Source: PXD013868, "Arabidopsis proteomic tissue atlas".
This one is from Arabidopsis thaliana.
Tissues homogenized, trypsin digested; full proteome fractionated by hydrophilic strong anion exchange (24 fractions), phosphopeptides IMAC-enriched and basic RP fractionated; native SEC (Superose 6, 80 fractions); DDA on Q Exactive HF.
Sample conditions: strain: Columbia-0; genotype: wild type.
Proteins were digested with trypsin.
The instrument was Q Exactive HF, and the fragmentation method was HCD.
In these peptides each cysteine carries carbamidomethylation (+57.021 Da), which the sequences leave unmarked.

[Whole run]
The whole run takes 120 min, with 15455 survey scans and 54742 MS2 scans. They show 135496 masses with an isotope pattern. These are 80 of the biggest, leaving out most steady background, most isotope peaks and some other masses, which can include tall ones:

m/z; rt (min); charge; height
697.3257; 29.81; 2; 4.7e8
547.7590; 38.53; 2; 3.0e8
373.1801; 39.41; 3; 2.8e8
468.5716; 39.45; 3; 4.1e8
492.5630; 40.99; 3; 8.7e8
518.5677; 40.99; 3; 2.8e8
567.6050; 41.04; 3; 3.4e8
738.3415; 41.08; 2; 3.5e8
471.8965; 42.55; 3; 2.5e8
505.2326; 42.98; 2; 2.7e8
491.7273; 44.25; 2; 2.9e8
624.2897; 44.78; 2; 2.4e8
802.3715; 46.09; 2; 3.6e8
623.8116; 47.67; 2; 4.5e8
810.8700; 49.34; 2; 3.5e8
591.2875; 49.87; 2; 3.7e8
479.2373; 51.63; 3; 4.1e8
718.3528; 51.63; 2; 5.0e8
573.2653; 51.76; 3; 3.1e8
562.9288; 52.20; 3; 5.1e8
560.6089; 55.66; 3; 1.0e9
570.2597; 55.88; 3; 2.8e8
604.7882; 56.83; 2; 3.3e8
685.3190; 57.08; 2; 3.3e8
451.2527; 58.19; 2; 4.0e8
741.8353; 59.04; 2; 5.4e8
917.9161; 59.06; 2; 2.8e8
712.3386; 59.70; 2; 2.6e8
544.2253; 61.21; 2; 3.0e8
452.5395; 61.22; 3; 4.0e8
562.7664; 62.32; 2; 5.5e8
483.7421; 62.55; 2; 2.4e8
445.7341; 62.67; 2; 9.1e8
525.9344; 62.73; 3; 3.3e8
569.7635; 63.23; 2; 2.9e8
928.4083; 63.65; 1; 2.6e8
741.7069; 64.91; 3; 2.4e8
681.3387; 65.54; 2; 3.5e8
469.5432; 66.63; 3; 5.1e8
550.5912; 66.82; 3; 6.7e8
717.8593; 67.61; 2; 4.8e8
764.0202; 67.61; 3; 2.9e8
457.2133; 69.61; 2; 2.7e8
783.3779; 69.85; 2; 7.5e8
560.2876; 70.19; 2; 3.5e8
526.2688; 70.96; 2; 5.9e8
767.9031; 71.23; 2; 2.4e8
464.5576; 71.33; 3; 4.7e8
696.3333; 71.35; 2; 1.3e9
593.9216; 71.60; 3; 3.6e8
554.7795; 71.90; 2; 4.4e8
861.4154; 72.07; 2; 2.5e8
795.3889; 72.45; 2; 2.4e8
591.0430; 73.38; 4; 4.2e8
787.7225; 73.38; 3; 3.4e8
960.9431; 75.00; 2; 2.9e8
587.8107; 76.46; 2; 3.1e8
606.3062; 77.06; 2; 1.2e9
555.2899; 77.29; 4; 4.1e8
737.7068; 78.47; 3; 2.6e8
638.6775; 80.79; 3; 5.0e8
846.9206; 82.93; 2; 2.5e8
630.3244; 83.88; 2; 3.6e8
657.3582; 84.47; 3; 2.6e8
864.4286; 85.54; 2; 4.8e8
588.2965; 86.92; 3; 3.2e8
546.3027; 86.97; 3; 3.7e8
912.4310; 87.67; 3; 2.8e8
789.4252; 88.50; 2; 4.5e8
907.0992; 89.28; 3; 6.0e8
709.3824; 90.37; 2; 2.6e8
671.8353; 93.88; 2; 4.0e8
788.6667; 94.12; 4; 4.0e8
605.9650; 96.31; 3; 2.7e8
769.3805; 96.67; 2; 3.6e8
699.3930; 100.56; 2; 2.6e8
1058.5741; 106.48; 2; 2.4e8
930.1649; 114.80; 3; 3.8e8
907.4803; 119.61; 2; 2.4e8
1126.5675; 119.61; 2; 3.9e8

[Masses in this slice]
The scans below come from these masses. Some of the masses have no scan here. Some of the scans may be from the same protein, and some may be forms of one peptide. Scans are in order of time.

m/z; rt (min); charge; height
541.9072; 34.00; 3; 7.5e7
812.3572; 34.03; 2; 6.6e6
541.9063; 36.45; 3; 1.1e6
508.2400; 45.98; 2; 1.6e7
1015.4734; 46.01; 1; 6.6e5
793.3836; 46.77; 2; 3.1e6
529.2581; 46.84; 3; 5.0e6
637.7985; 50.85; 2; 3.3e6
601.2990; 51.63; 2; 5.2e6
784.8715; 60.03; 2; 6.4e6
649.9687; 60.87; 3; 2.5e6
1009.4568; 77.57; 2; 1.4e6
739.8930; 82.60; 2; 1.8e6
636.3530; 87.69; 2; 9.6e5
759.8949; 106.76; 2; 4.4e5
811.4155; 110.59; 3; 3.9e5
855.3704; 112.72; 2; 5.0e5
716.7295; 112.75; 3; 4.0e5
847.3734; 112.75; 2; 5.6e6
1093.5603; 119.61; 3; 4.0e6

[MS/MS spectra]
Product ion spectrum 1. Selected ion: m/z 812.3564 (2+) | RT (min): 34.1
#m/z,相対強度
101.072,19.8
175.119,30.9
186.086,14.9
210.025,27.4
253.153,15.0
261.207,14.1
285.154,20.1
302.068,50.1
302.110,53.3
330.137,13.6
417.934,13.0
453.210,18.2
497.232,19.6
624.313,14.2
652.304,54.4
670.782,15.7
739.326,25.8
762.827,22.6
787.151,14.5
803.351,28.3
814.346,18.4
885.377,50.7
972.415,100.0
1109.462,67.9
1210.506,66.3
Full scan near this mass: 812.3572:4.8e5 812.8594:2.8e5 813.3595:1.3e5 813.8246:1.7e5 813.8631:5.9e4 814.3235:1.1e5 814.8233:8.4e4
Peak assignments:
* 101.072 = Imm-Q
* 175.119 = y1+
* 186.086 = int GQ
* 285.154 = b3+
* 453.210 = y3+
* 497.232 = b5-H2O+
* 624.313 = a6+
* 652.304 = b6+
* 739.326 = b7+
* 762.827 = y13++
* 803.351 = precursor-H2O++
* 814.346 = y6+
* 885.377 = y7+
* 972.415 = y8+
* 1109.462 = y9+
* 1210.506 = y10+
Peptide call: VGQETHSAMTEYDR [high]

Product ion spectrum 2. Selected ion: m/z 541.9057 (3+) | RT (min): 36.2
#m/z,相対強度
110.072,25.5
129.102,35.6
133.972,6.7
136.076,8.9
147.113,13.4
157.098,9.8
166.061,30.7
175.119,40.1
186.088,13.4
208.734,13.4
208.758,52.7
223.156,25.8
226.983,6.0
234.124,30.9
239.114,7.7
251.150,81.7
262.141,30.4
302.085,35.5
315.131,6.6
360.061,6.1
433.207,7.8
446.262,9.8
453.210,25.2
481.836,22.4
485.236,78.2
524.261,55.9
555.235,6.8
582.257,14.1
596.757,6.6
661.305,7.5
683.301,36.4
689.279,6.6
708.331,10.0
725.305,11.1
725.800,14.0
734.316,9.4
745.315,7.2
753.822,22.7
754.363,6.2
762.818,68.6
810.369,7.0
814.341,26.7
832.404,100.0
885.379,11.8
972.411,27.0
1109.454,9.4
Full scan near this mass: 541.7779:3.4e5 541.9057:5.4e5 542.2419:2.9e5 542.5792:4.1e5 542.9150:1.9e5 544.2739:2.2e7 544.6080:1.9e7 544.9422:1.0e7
The same neutral mass as scan 1, in a different charge state, but 2 min later. The peaks in common include that scan's y1+, y3+, y6+, y7+, y8+, y9+ and y13++.
Peak assignments:
* 110.072 = Imm-H
* 129.102 = a2+
* 136.076 = Imm-Y
* 157.098 = b2+
* 175.119 = y1+
* 315.131 = int GQE
* 453.210 = y3+
* 555.235 = y9++
* 582.257 = y4+
* 596.757 = y10-H2O++
* 683.301 = y5+
* 725.305 = b13++
* 725.800 = y12-NH3++
* 734.316 = y12++
* 753.822 = y13-H2O++
* 762.818 = y13++
* 810.369 = b8+
* 814.341 = y6+
* 885.379 = y7+
* 972.411 = y8+
* 1109.454 = y9+
Peptide call: VGQETHSAMTEYDR [high]

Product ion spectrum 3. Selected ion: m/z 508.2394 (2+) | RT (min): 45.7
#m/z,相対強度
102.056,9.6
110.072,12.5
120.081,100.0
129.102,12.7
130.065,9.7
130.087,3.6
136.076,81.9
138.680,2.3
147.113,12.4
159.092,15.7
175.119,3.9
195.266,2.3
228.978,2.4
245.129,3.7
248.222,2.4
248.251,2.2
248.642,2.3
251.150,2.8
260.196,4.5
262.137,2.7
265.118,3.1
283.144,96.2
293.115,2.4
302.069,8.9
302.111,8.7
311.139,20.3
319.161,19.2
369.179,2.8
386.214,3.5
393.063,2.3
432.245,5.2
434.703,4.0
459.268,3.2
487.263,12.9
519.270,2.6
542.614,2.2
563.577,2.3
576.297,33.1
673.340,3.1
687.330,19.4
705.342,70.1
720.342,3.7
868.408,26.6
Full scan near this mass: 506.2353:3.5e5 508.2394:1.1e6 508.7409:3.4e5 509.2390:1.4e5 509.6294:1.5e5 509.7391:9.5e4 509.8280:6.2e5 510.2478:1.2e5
Peak assignments:
* 102.056 = Imm-E
* 120.081 = Imm-F
* 129.102 = y1-H2O+
* 130.087 = y1-NH3+
* 136.076 = Imm-Y
* 147.113 = y1+
* 262.137 = y2+
* 265.118 = int YE-CO
* 283.144 = a2+
* 293.115 = int YE
* 311.139 = b2+
* 319.161 = y3+
* 432.245 = y4+
* 434.703 = y8++
* 519.270 = y5+
* 576.297 = y6+
* 687.330 = y7-H2O+
* 705.342 = y7+
* 868.408 = y8+
Peptide call: FYEGSLGDK [high]

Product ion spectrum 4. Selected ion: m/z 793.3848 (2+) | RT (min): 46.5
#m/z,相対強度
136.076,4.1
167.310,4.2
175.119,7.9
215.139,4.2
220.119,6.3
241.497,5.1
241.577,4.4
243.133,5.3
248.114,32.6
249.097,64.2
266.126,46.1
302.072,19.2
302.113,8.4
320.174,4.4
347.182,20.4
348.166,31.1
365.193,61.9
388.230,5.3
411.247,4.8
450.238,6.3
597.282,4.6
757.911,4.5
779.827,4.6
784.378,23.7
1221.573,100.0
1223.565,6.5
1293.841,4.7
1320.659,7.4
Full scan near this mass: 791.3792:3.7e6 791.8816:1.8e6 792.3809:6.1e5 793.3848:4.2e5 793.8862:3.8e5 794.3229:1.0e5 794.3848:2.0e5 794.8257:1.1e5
Peak assignments:
* 136.076 = Imm-Y
* 175.119 = y1+
* 248.114 = b2-H2O+
* 249.097 = b2-NH3+
* 266.126 = b2+
* 347.182 = b3-H2O+
* 348.166 = b3-NH3+
* 365.193 = b3+
* 388.230 = y3+
* 784.378 = precursor-H2O++
* 1221.573 = y10+
Peptide call: QHVPVEEYTDNVR [fairly high]

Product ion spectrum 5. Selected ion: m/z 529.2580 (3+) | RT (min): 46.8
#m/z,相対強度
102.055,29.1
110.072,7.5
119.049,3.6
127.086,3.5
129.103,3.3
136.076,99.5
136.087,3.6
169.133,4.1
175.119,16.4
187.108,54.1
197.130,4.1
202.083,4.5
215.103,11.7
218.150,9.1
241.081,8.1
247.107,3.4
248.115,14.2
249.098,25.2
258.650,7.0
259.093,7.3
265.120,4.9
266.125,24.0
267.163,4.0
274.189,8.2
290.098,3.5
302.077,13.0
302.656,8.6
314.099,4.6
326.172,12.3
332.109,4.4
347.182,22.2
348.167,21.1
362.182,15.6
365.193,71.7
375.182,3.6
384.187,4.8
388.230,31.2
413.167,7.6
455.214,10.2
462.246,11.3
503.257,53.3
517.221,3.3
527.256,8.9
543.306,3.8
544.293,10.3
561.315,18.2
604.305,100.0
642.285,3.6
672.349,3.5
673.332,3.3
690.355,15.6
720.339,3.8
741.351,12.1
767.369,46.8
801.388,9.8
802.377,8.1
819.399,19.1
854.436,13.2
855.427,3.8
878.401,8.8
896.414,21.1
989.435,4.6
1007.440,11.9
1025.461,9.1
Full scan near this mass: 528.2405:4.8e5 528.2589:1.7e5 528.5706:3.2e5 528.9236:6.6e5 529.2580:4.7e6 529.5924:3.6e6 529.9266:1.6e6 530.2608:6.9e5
The same neutral mass as scan 4, in a different charge state and at about the same time. The peaks in common include that scan's b2+, b3+, y1+ and y3+.
Peak assignments:
* 102.055 = Imm-E
* 110.072 = Imm-H
* 136.076 = Imm-Y
* 169.133 = int VP-CO
* 175.119 = y1+
* 197.130 = int VP
* 241.081 = int EE-H2O
* 247.107 = int YT-H2O
* 248.115 = b2-H2O+
* 249.098 = b2-NH3+
* 259.093 = int EE
* 265.120 = int YT
* 266.125 = b2+
* 274.189 = y2+
* 302.656 = y5++
* 326.172 = int PVE
* 347.182 = b3-H2O+
* 348.167 = b3-NH3+
* 365.193 = b3+
* 375.182 = y6-H2O++
* 384.187 = y6++
* 388.230 = y3+
* 455.214 = int PVEE
* 462.246 = b4+
* 503.257 = y4+
* 543.306 = b5-H2O+
* 544.293 = b5-NH3+
* 561.315 = b5+
* 604.305 = y5+
* 672.349 = b6-H2O+
* 673.332 = b6-NH3+
* 690.355 = b6+
* 767.369 = y6+
* 801.388 = b7-H2O+
* 802.377 = b7-NH3+
* 819.399 = b7+
* 878.401 = y7-H2O+
* 896.414 = y7+
* 1007.440 = y8-H2O+
* 1025.461 = y8+
Peptide call: QHVPVEEYTDNVR [high]

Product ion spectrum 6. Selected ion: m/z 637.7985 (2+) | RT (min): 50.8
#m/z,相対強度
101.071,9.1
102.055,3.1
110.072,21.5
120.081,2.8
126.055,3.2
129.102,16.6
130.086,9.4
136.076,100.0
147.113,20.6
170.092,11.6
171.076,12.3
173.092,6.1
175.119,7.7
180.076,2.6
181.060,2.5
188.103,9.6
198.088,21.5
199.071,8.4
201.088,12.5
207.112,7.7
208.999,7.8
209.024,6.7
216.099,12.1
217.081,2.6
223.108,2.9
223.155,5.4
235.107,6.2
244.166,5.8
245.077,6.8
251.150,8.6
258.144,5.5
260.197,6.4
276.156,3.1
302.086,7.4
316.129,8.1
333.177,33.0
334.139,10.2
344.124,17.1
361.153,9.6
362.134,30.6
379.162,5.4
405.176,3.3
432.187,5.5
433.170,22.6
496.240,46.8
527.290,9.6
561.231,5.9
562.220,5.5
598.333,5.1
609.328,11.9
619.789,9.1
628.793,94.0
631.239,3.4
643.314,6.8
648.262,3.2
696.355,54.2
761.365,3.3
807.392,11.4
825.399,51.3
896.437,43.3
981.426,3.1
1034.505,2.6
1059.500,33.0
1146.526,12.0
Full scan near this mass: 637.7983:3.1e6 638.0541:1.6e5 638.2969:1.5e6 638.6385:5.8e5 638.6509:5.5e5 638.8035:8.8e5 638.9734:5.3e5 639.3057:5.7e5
Peak assignments:
* 101.071 = a1+
* 102.055 = Imm-E
* 129.102 = y1-H2O+
* 130.086 = y1-NH3+
* 136.076 = Imm-Y
* 147.113 = y1+
* 173.092 = int AE-CO
* 188.103 = a2+
* 198.088 = b2-H2O+
* 199.071 = b2-NH3+
* 201.088 = int AE
* 207.112 = int YA-CO
* 216.099 = b2+
* 217.081 = int ES
* 235.107 = int YA
* 258.144 = y2-H2O+
* 276.156 = y2+
* 333.177 = y3+
* 361.153 = b3-H2O+
* 362.134 = b3-NH3+
* 379.162 = b3+
* 432.187 = b4-H2O+
* 433.170 = b4-NH3+
* 496.240 = y4+
* 561.231 = b5-H2O+
* 562.220 = b5-NH3+
* 609.328 = y5+
* 628.793 = precursor-H2O++
* 648.262 = b6-H2O+
* 696.355 = y6+
* 807.392 = y7-H2O+
* 825.399 = y7+
* 896.437 = y8+
* 981.426 = b9-H2O+
* 1059.500 = y9+
* 1146.526 = y10+
Peptide call: QSYAESIYGEK [high]

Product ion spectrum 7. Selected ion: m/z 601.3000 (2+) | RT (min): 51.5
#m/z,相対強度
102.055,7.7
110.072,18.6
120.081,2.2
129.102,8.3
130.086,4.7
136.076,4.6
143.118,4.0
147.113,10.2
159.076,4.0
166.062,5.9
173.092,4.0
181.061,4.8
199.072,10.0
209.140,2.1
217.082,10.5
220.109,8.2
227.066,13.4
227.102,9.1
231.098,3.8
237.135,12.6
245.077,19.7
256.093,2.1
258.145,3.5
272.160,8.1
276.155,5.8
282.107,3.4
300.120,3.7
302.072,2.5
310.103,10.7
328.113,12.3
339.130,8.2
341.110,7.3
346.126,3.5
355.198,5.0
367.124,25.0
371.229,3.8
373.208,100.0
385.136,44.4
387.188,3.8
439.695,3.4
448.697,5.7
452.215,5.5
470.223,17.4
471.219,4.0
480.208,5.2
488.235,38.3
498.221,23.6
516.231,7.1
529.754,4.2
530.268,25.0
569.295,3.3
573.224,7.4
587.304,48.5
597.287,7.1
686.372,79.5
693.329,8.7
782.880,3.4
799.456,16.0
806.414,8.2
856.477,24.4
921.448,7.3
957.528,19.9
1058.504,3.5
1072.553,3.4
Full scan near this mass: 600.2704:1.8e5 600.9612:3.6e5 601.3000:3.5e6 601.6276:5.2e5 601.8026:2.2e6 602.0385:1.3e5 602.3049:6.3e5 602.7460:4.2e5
Peak assignments:
* 102.055 = a1+
* 129.102 = y1-H2O+
* 130.086 = y1-NH3+
* 147.113 = y1+
* 159.076 = int TG
* 217.082 = a2+
* 227.066 = b2-H2O+
* 227.102 = int PE
* 245.077 = b2+
* 258.145 = y2-H2O+
* 272.160 = int TGL
* 276.155 = y2+
* 328.113 = b3-H2O+
* 346.126 = b3+
* 355.198 = y3-H2O+
* 371.229 = int TGLV
* 373.208 = y3+
* 385.136 = b4-H2O+
* 387.188 = int DTGL
* 470.223 = y4-H2O+
* 488.235 = y4+
* 498.221 = b5-H2O+
* 516.231 = b5+
* 569.295 = y5-H2O+
* 587.304 = y5+
* 597.287 = b6-H2O+
* 686.372 = y6+
* 799.456 = y7+
* 856.477 = y8+
* 957.528 = y9+
* 1072.553 = y10+
Peptide call: EDTGLVVDPEK [high]

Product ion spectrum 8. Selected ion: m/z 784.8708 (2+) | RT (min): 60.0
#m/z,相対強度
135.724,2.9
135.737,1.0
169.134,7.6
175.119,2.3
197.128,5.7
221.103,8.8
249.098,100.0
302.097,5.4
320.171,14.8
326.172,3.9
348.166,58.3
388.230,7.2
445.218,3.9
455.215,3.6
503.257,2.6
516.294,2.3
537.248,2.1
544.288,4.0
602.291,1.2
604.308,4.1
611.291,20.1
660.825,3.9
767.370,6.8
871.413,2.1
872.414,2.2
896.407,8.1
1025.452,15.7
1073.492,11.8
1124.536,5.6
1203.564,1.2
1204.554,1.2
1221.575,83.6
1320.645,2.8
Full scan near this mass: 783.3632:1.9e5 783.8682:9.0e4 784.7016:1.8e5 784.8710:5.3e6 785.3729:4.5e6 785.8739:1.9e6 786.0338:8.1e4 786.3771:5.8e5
Compared with scan 5, the neutral mass is about 17.03 Da lighter. The peaks in common include that scan's y1+, y3+, y4+, y5+, y6+, y7+ and y8+. Shifted by that mass: scan 5's b2+ to 249.098, b3+ to 348.166, b4+ to 445.218, b5+ to 544.288.
Peak assignments:
* 169.134 = int VP-CO
* 175.119 = y1+
* 197.128 = int VP
* 221.103 = a2+
* 249.098 = b2+
* 320.171 = a3+
* 326.172 = int PVE
* 348.166 = b3+
* 388.230 = y3+
* 445.218 = b4+
* 455.215 = int PVEE
* 503.257 = y4+
* 516.294 = a5+
* 544.288 = b5+
* 602.291 = y10-H2O++
* 604.308 = y5+
* 611.291 = y10++
* 660.825 = y11++
* 767.370 = y6+
* 896.407 = y7+
* 1025.452 = y8+
* 1203.564 = y10-H2O+
* 1204.554 = y10-NH3+
* 1221.575 = y10+
* 1320.645 = y11+
Peptide call: [-17.0265]-QHVPVEEYTDNVR [high]

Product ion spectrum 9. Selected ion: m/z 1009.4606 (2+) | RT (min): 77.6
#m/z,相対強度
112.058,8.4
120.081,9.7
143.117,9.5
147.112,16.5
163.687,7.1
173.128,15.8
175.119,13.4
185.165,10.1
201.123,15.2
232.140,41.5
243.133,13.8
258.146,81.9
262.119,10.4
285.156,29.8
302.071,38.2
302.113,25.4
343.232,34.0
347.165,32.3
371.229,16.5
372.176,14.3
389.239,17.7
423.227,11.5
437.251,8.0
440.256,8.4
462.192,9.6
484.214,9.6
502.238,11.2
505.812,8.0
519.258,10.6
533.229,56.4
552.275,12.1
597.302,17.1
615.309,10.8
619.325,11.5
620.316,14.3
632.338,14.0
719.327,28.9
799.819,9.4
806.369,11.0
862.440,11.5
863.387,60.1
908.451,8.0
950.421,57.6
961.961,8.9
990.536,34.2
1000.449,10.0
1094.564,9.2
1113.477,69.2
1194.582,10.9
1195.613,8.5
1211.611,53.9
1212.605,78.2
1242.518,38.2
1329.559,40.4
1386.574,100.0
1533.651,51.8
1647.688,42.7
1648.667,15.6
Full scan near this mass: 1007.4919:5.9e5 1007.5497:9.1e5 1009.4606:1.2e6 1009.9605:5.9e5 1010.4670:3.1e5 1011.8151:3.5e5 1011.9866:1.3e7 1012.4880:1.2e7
Peak assignments:
* 120.081 = Imm-F
* 173.128 = a2+
* 175.119 = y1+
* 201.123 = b2+
* 232.140 = y2+
* 258.146 = b3+
* 262.119 = int NF
* 285.156 = int GIN
* 343.232 = a4+
* 347.165 = y3+
* 371.229 = b4+
* 462.192 = y4+
* 533.229 = y5+
* 615.309 = b6-NH3+
* 632.338 = b6+
* 719.327 = y7+
* 806.369 = y8+
* 863.387 = y9+
* 950.421 = y10+
* 1000.449 = precursor-H2O++
* 1113.477 = y11+
* 1242.518 = y12+
* 1329.559 = y13+
* 1386.574 = y14+
* 1533.651 = y15+
* 1647.688 = y16+
Peptide call: SLGINFGSEYSGSSVADDGR [high]

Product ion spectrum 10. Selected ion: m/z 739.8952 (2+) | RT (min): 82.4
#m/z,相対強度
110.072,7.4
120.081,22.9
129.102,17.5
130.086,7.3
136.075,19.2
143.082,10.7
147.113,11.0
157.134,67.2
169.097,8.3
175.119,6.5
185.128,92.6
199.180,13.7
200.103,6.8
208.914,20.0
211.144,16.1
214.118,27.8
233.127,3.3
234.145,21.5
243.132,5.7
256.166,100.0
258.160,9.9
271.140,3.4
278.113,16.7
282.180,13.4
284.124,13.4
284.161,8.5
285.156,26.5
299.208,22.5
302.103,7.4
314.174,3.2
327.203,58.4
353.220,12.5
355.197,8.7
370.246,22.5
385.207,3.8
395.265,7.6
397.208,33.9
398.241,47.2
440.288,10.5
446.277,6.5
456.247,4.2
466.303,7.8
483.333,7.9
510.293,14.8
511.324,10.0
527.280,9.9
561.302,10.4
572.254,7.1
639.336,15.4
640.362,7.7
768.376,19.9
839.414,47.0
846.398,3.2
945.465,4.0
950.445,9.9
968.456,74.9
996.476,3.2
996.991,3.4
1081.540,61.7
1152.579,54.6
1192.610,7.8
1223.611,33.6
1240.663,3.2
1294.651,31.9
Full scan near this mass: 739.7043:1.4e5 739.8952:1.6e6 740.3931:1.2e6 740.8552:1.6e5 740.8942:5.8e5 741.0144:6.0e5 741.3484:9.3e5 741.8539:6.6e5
Peak assignments:
* 129.102 = y1-H2O+
* 130.086 = y1-NH3+
* 136.075 = Imm-Y
* 143.082 = int AA
* 147.113 = y1+
* 157.134 = a2+
* 185.128 = b2+
* 214.118 = int AAA
* 234.145 = y2+
* 243.132 = int LE
* 256.166 = b3+
* 299.208 = a4+
* 327.203 = b4+
* 370.246 = a5+
* 385.207 = int AALE
* 397.208 = y3+
* 398.241 = b5+
* 483.333 = a6+
* 510.293 = y4+
* 511.324 = b6+
* 639.336 = y5+
* 640.362 = b7+
* 768.376 = y6+
* 839.414 = y7+
* 950.445 = y8-H2O+
* 968.456 = y8+
* 1081.540 = y9+
* 1152.579 = y10+
* 1223.611 = y11+
* 1294.651 = y12+
Peptide call: ALAAALEAEELYSK [fairly high]

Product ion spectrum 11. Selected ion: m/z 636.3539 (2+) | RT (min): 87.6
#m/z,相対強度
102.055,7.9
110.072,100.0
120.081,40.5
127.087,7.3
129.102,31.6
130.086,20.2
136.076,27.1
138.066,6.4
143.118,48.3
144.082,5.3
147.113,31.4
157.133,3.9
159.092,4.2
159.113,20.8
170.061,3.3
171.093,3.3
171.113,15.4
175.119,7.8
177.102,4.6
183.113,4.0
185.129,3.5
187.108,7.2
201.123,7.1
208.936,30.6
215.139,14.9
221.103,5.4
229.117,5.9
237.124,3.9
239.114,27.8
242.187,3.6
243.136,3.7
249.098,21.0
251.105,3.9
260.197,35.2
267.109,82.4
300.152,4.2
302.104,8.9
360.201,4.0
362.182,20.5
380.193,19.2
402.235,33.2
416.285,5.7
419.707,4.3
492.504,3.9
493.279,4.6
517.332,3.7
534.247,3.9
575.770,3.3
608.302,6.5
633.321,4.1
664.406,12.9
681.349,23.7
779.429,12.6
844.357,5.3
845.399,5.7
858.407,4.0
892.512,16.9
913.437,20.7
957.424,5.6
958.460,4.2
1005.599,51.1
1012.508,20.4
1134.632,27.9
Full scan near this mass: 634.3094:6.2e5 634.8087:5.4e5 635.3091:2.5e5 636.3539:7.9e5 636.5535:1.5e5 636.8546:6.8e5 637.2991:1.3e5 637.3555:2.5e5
Peak assignments:
* 102.055 = Imm-E
* 110.072 = Imm-H
* 120.081 = Imm-F
* 129.102 = y1-H2O+
* 130.086 = y1-NH3+
* 147.113 = y1+
* 201.123 = int ID-CO
* 229.117 = int ID
* 239.114 = a2+
* 242.187 = y2-H2O+
* 249.098 = b2-H2O+
* 260.197 = y2+
* 267.109 = b2+
* 362.182 = b3-H2O+
* 380.193 = b3+
* 416.285 = y4+
* 419.707 = b7-H2O++
* 493.279 = b4+
* 517.332 = y5+
* 608.302 = b5+
* 664.406 = y6+
* 779.429 = y7+
* 892.512 = y8+
* 913.437 = b8+
* 1005.599 = y9+
* 1012.508 = b9+
* 1134.632 = y10+
Peptide call: HELIDFTGVLK [high]

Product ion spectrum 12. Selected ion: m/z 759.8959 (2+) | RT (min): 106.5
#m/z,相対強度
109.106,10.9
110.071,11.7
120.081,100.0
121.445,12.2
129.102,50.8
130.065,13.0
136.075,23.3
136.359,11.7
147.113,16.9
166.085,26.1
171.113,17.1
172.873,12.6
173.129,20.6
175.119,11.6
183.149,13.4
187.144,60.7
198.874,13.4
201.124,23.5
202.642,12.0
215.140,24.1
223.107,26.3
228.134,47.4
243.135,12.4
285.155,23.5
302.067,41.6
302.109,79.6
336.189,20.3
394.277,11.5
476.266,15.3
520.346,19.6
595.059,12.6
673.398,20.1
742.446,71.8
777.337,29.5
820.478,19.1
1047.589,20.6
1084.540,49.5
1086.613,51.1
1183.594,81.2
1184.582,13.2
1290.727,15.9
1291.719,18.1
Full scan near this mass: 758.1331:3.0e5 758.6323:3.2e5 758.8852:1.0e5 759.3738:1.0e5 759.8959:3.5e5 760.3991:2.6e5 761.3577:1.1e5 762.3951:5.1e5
Peak assignments: none
Peptide call: no confident match

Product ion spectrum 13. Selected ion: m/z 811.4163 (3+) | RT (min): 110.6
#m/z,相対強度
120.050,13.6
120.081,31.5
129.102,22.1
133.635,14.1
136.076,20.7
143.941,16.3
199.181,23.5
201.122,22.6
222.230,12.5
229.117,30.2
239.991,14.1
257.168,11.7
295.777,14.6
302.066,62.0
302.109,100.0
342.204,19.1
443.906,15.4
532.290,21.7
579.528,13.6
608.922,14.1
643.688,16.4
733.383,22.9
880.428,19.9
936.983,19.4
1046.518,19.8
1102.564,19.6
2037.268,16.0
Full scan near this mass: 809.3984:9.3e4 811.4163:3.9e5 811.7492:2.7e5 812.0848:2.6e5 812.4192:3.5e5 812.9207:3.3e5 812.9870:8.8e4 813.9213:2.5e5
Peak assignments:
* 129.102 = y1-H2O+
* 201.122 = a2+
* 229.117 = b2+
* 342.204 = b3+
* 880.428 = y18++
* 936.983 = y19++
* 1102.564 = y11+
Peptide call: LDLSMLEAEAVASGLGAEDLGSRK [low]

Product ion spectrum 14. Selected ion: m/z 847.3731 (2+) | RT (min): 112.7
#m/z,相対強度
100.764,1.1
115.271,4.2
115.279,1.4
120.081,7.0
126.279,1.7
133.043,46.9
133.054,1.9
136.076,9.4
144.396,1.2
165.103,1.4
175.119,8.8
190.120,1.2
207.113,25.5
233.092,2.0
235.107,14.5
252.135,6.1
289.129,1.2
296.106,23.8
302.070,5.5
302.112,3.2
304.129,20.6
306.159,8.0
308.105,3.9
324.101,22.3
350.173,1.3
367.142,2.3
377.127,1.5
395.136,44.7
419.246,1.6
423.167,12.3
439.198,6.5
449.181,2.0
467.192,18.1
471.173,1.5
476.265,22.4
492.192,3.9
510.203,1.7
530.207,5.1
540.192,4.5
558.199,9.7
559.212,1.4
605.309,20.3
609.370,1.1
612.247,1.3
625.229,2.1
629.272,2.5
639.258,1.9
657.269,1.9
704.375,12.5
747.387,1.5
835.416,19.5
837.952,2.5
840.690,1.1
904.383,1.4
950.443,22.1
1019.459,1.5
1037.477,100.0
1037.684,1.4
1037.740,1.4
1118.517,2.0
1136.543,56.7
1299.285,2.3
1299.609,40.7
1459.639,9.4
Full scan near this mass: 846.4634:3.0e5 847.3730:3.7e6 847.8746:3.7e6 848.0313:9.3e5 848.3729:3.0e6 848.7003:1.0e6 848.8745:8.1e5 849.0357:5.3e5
Peak assignments:
* 120.081 = Imm-F
* 133.043 = Imm-C(cam)
* 136.076 = Imm-Y
* 175.119 = y1+
* 207.113 = a2+
* 235.107 = b2+
* 296.106 = int CY-CO
* 306.159 = y2+
* 308.105 = int FC
* 324.101 = int CY
* 350.173 = int YVS
* 367.142 = a3+
* 377.127 = b3-H2O+
* 395.136 = b3+
* 419.246 = y3+
* 423.167 = int CYV
* 471.173 = int FCY
* 476.265 = y4+
* 510.203 = int CYVS
* 530.207 = a4+
* 540.192 = b4-H2O+
* 558.199 = b4+
* 605.309 = y5+
* 629.272 = a5+
* 639.258 = b5-H2O+
* 657.269 = b5+
* 704.375 = y6+
* 835.416 = y7+
* 950.443 = y8+
* 1019.459 = y9-H2O+
* 1037.477 = y9+
* 1136.543 = y10+
* 1299.609 = y11+
* 1459.639 = y12+
Peptide call: SFCYVSDMVEGLMR [high]

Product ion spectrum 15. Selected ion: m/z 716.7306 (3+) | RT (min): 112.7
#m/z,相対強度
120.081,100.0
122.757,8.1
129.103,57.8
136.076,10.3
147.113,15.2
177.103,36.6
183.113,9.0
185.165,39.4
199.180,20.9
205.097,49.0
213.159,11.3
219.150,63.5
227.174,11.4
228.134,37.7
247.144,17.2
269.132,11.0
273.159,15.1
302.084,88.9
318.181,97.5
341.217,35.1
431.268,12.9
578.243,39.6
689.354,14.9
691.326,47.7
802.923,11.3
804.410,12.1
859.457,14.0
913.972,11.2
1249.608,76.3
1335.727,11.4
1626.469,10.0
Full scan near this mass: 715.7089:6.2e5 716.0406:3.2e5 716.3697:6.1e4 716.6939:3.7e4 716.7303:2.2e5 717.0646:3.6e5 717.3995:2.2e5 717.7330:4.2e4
Peak assignments:
* 120.081 = Imm-F
* 129.103 = y1-H2O+
* 147.113 = y1+
* 177.103 = a2+
* 199.180 = int LI-CO
* 205.097 = b2+
* 227.174 = int LI
* 228.134 = int LN
* 318.181 = b3+
* 341.217 = int ILN
* 431.268 = b4+
* 578.243 = y5+
* 689.354 = y12++
* 691.326 = y6+
* 802.923 = y14++
* 804.410 = y7+
* 859.457 = y15++
* 1249.608 = y11+
Peptide call: GFLILNLKPSNFLLSDNDK [high]

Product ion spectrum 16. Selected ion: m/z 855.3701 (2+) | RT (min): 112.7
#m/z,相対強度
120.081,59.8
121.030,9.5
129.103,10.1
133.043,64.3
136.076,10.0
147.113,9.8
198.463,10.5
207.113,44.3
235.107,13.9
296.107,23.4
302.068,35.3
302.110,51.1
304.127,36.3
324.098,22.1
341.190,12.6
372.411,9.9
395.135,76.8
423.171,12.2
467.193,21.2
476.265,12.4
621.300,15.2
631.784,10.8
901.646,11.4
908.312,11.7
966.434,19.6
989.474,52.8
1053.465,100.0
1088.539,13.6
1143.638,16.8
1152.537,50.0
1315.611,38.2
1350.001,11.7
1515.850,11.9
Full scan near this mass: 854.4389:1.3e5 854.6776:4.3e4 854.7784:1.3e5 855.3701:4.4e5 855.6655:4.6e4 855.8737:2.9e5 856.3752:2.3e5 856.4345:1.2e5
Relative to scan 14, this peptide measures about 15.99 Da heavier. The peaks in common include that scan's b2+, b3+ and y4+. Moved by the same mass: scan 14's y8+ to 966.434, y9+ to 1053.465, y10+ to 1152.537, y11+ to 1315.611.
Peak assignments:
* 120.081 = Imm-F
* 133.043 = Imm-C(cam)
* 136.076 = Imm-Y
* 207.113 = a2+
* 235.107 = b2+
* 296.107 = int CY-CO
* 324.098 = int CY
* 395.135 = b3+
* 423.171 = int CYV
* 476.265 = y4+
* 966.434 = y8+
* 989.474 = y9-CH4SO+
* 1053.465 = y9+
* 1088.539 = y10-CH4SO+
* 1152.537 = y10+
* 1315.611 = y11+
Peptide call: SFCYVSDM[+15.9949]VEGLMR [medium]; alternatively SFCYVSDMVEGLM[+15.9949]R [very low]
The fragments leave the site open.

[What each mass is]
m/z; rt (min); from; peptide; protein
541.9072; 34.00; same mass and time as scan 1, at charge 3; VGQETHSAMTEYDR; ARP2
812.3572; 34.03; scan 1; VGQETHSAMTEYDR; ARP2
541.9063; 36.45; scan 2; VGQETHSAMTEYDR; ARP2
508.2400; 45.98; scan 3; FYEGSLGDK; KOC1
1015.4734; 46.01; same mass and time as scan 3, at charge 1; FYEGSLGDK; KOC1
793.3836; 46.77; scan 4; QHVPVEEYTDNVR; At5g62930
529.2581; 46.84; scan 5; QHVPVEEYTDNVR; At5g62930
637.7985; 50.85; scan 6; QSYAESIYGEK; At5g62930
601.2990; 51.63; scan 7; EDTGLVVDPEK; DIS3-like exonuclease 2 (A0A7G2E6X0)
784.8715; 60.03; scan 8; [-17.0265]-QHVPVEEYTDNVR; At5g62930
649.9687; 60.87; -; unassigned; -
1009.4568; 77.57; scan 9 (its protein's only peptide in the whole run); SLGINFGSEYSGSSVADDGR; PSI3 (rests on one peptide)
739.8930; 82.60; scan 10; ALAAALEAEELYSK; DIS3-like exonuclease 2 (A0A7G2E6X0)
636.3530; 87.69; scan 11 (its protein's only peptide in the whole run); HELIDFTGVLK; IMK2 (rests on one peptide)
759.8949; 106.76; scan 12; unassigned; -
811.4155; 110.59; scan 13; LDLSMLEAEAVASGLGAEDLGSRK (uncertain); DOT2, if the peptide is right
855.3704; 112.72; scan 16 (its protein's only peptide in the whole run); SFCYVSDM[+15.9949]VEGLMR (site uncertain); UXS6 (rests on one peptide)
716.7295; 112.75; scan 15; GFLILNLKPSNFLLSDNDK; KOC1
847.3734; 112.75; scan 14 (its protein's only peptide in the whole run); SFCYVSDMVEGLMR; UXS6 (rests on one peptide)
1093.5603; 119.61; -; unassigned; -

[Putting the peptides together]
- Scans 3 and 15: 2 peptides of Protein KINASE OF THE OUTER CHLOROPLAST MEMBRANE 1 (KOC1, Q8RWX4). These scans cover residues 123-131 and 163-181 of its 611 residues.
- Scans 4, 5, 6 and 8: 2 peptides of GDSL esterase/lipase At5g62930 (At5g62930, Q9FM04). These scans cover residues 87-99 and 128-138 of its 242 residues.
- Scans 7 and 10: 2 peptides of DIS3-like exonuclease 2 (AT9943_LOCUS5762, A0A7G2E6X0). These scans cover residues 818-831 and 1184-1194 of its 1493 residues.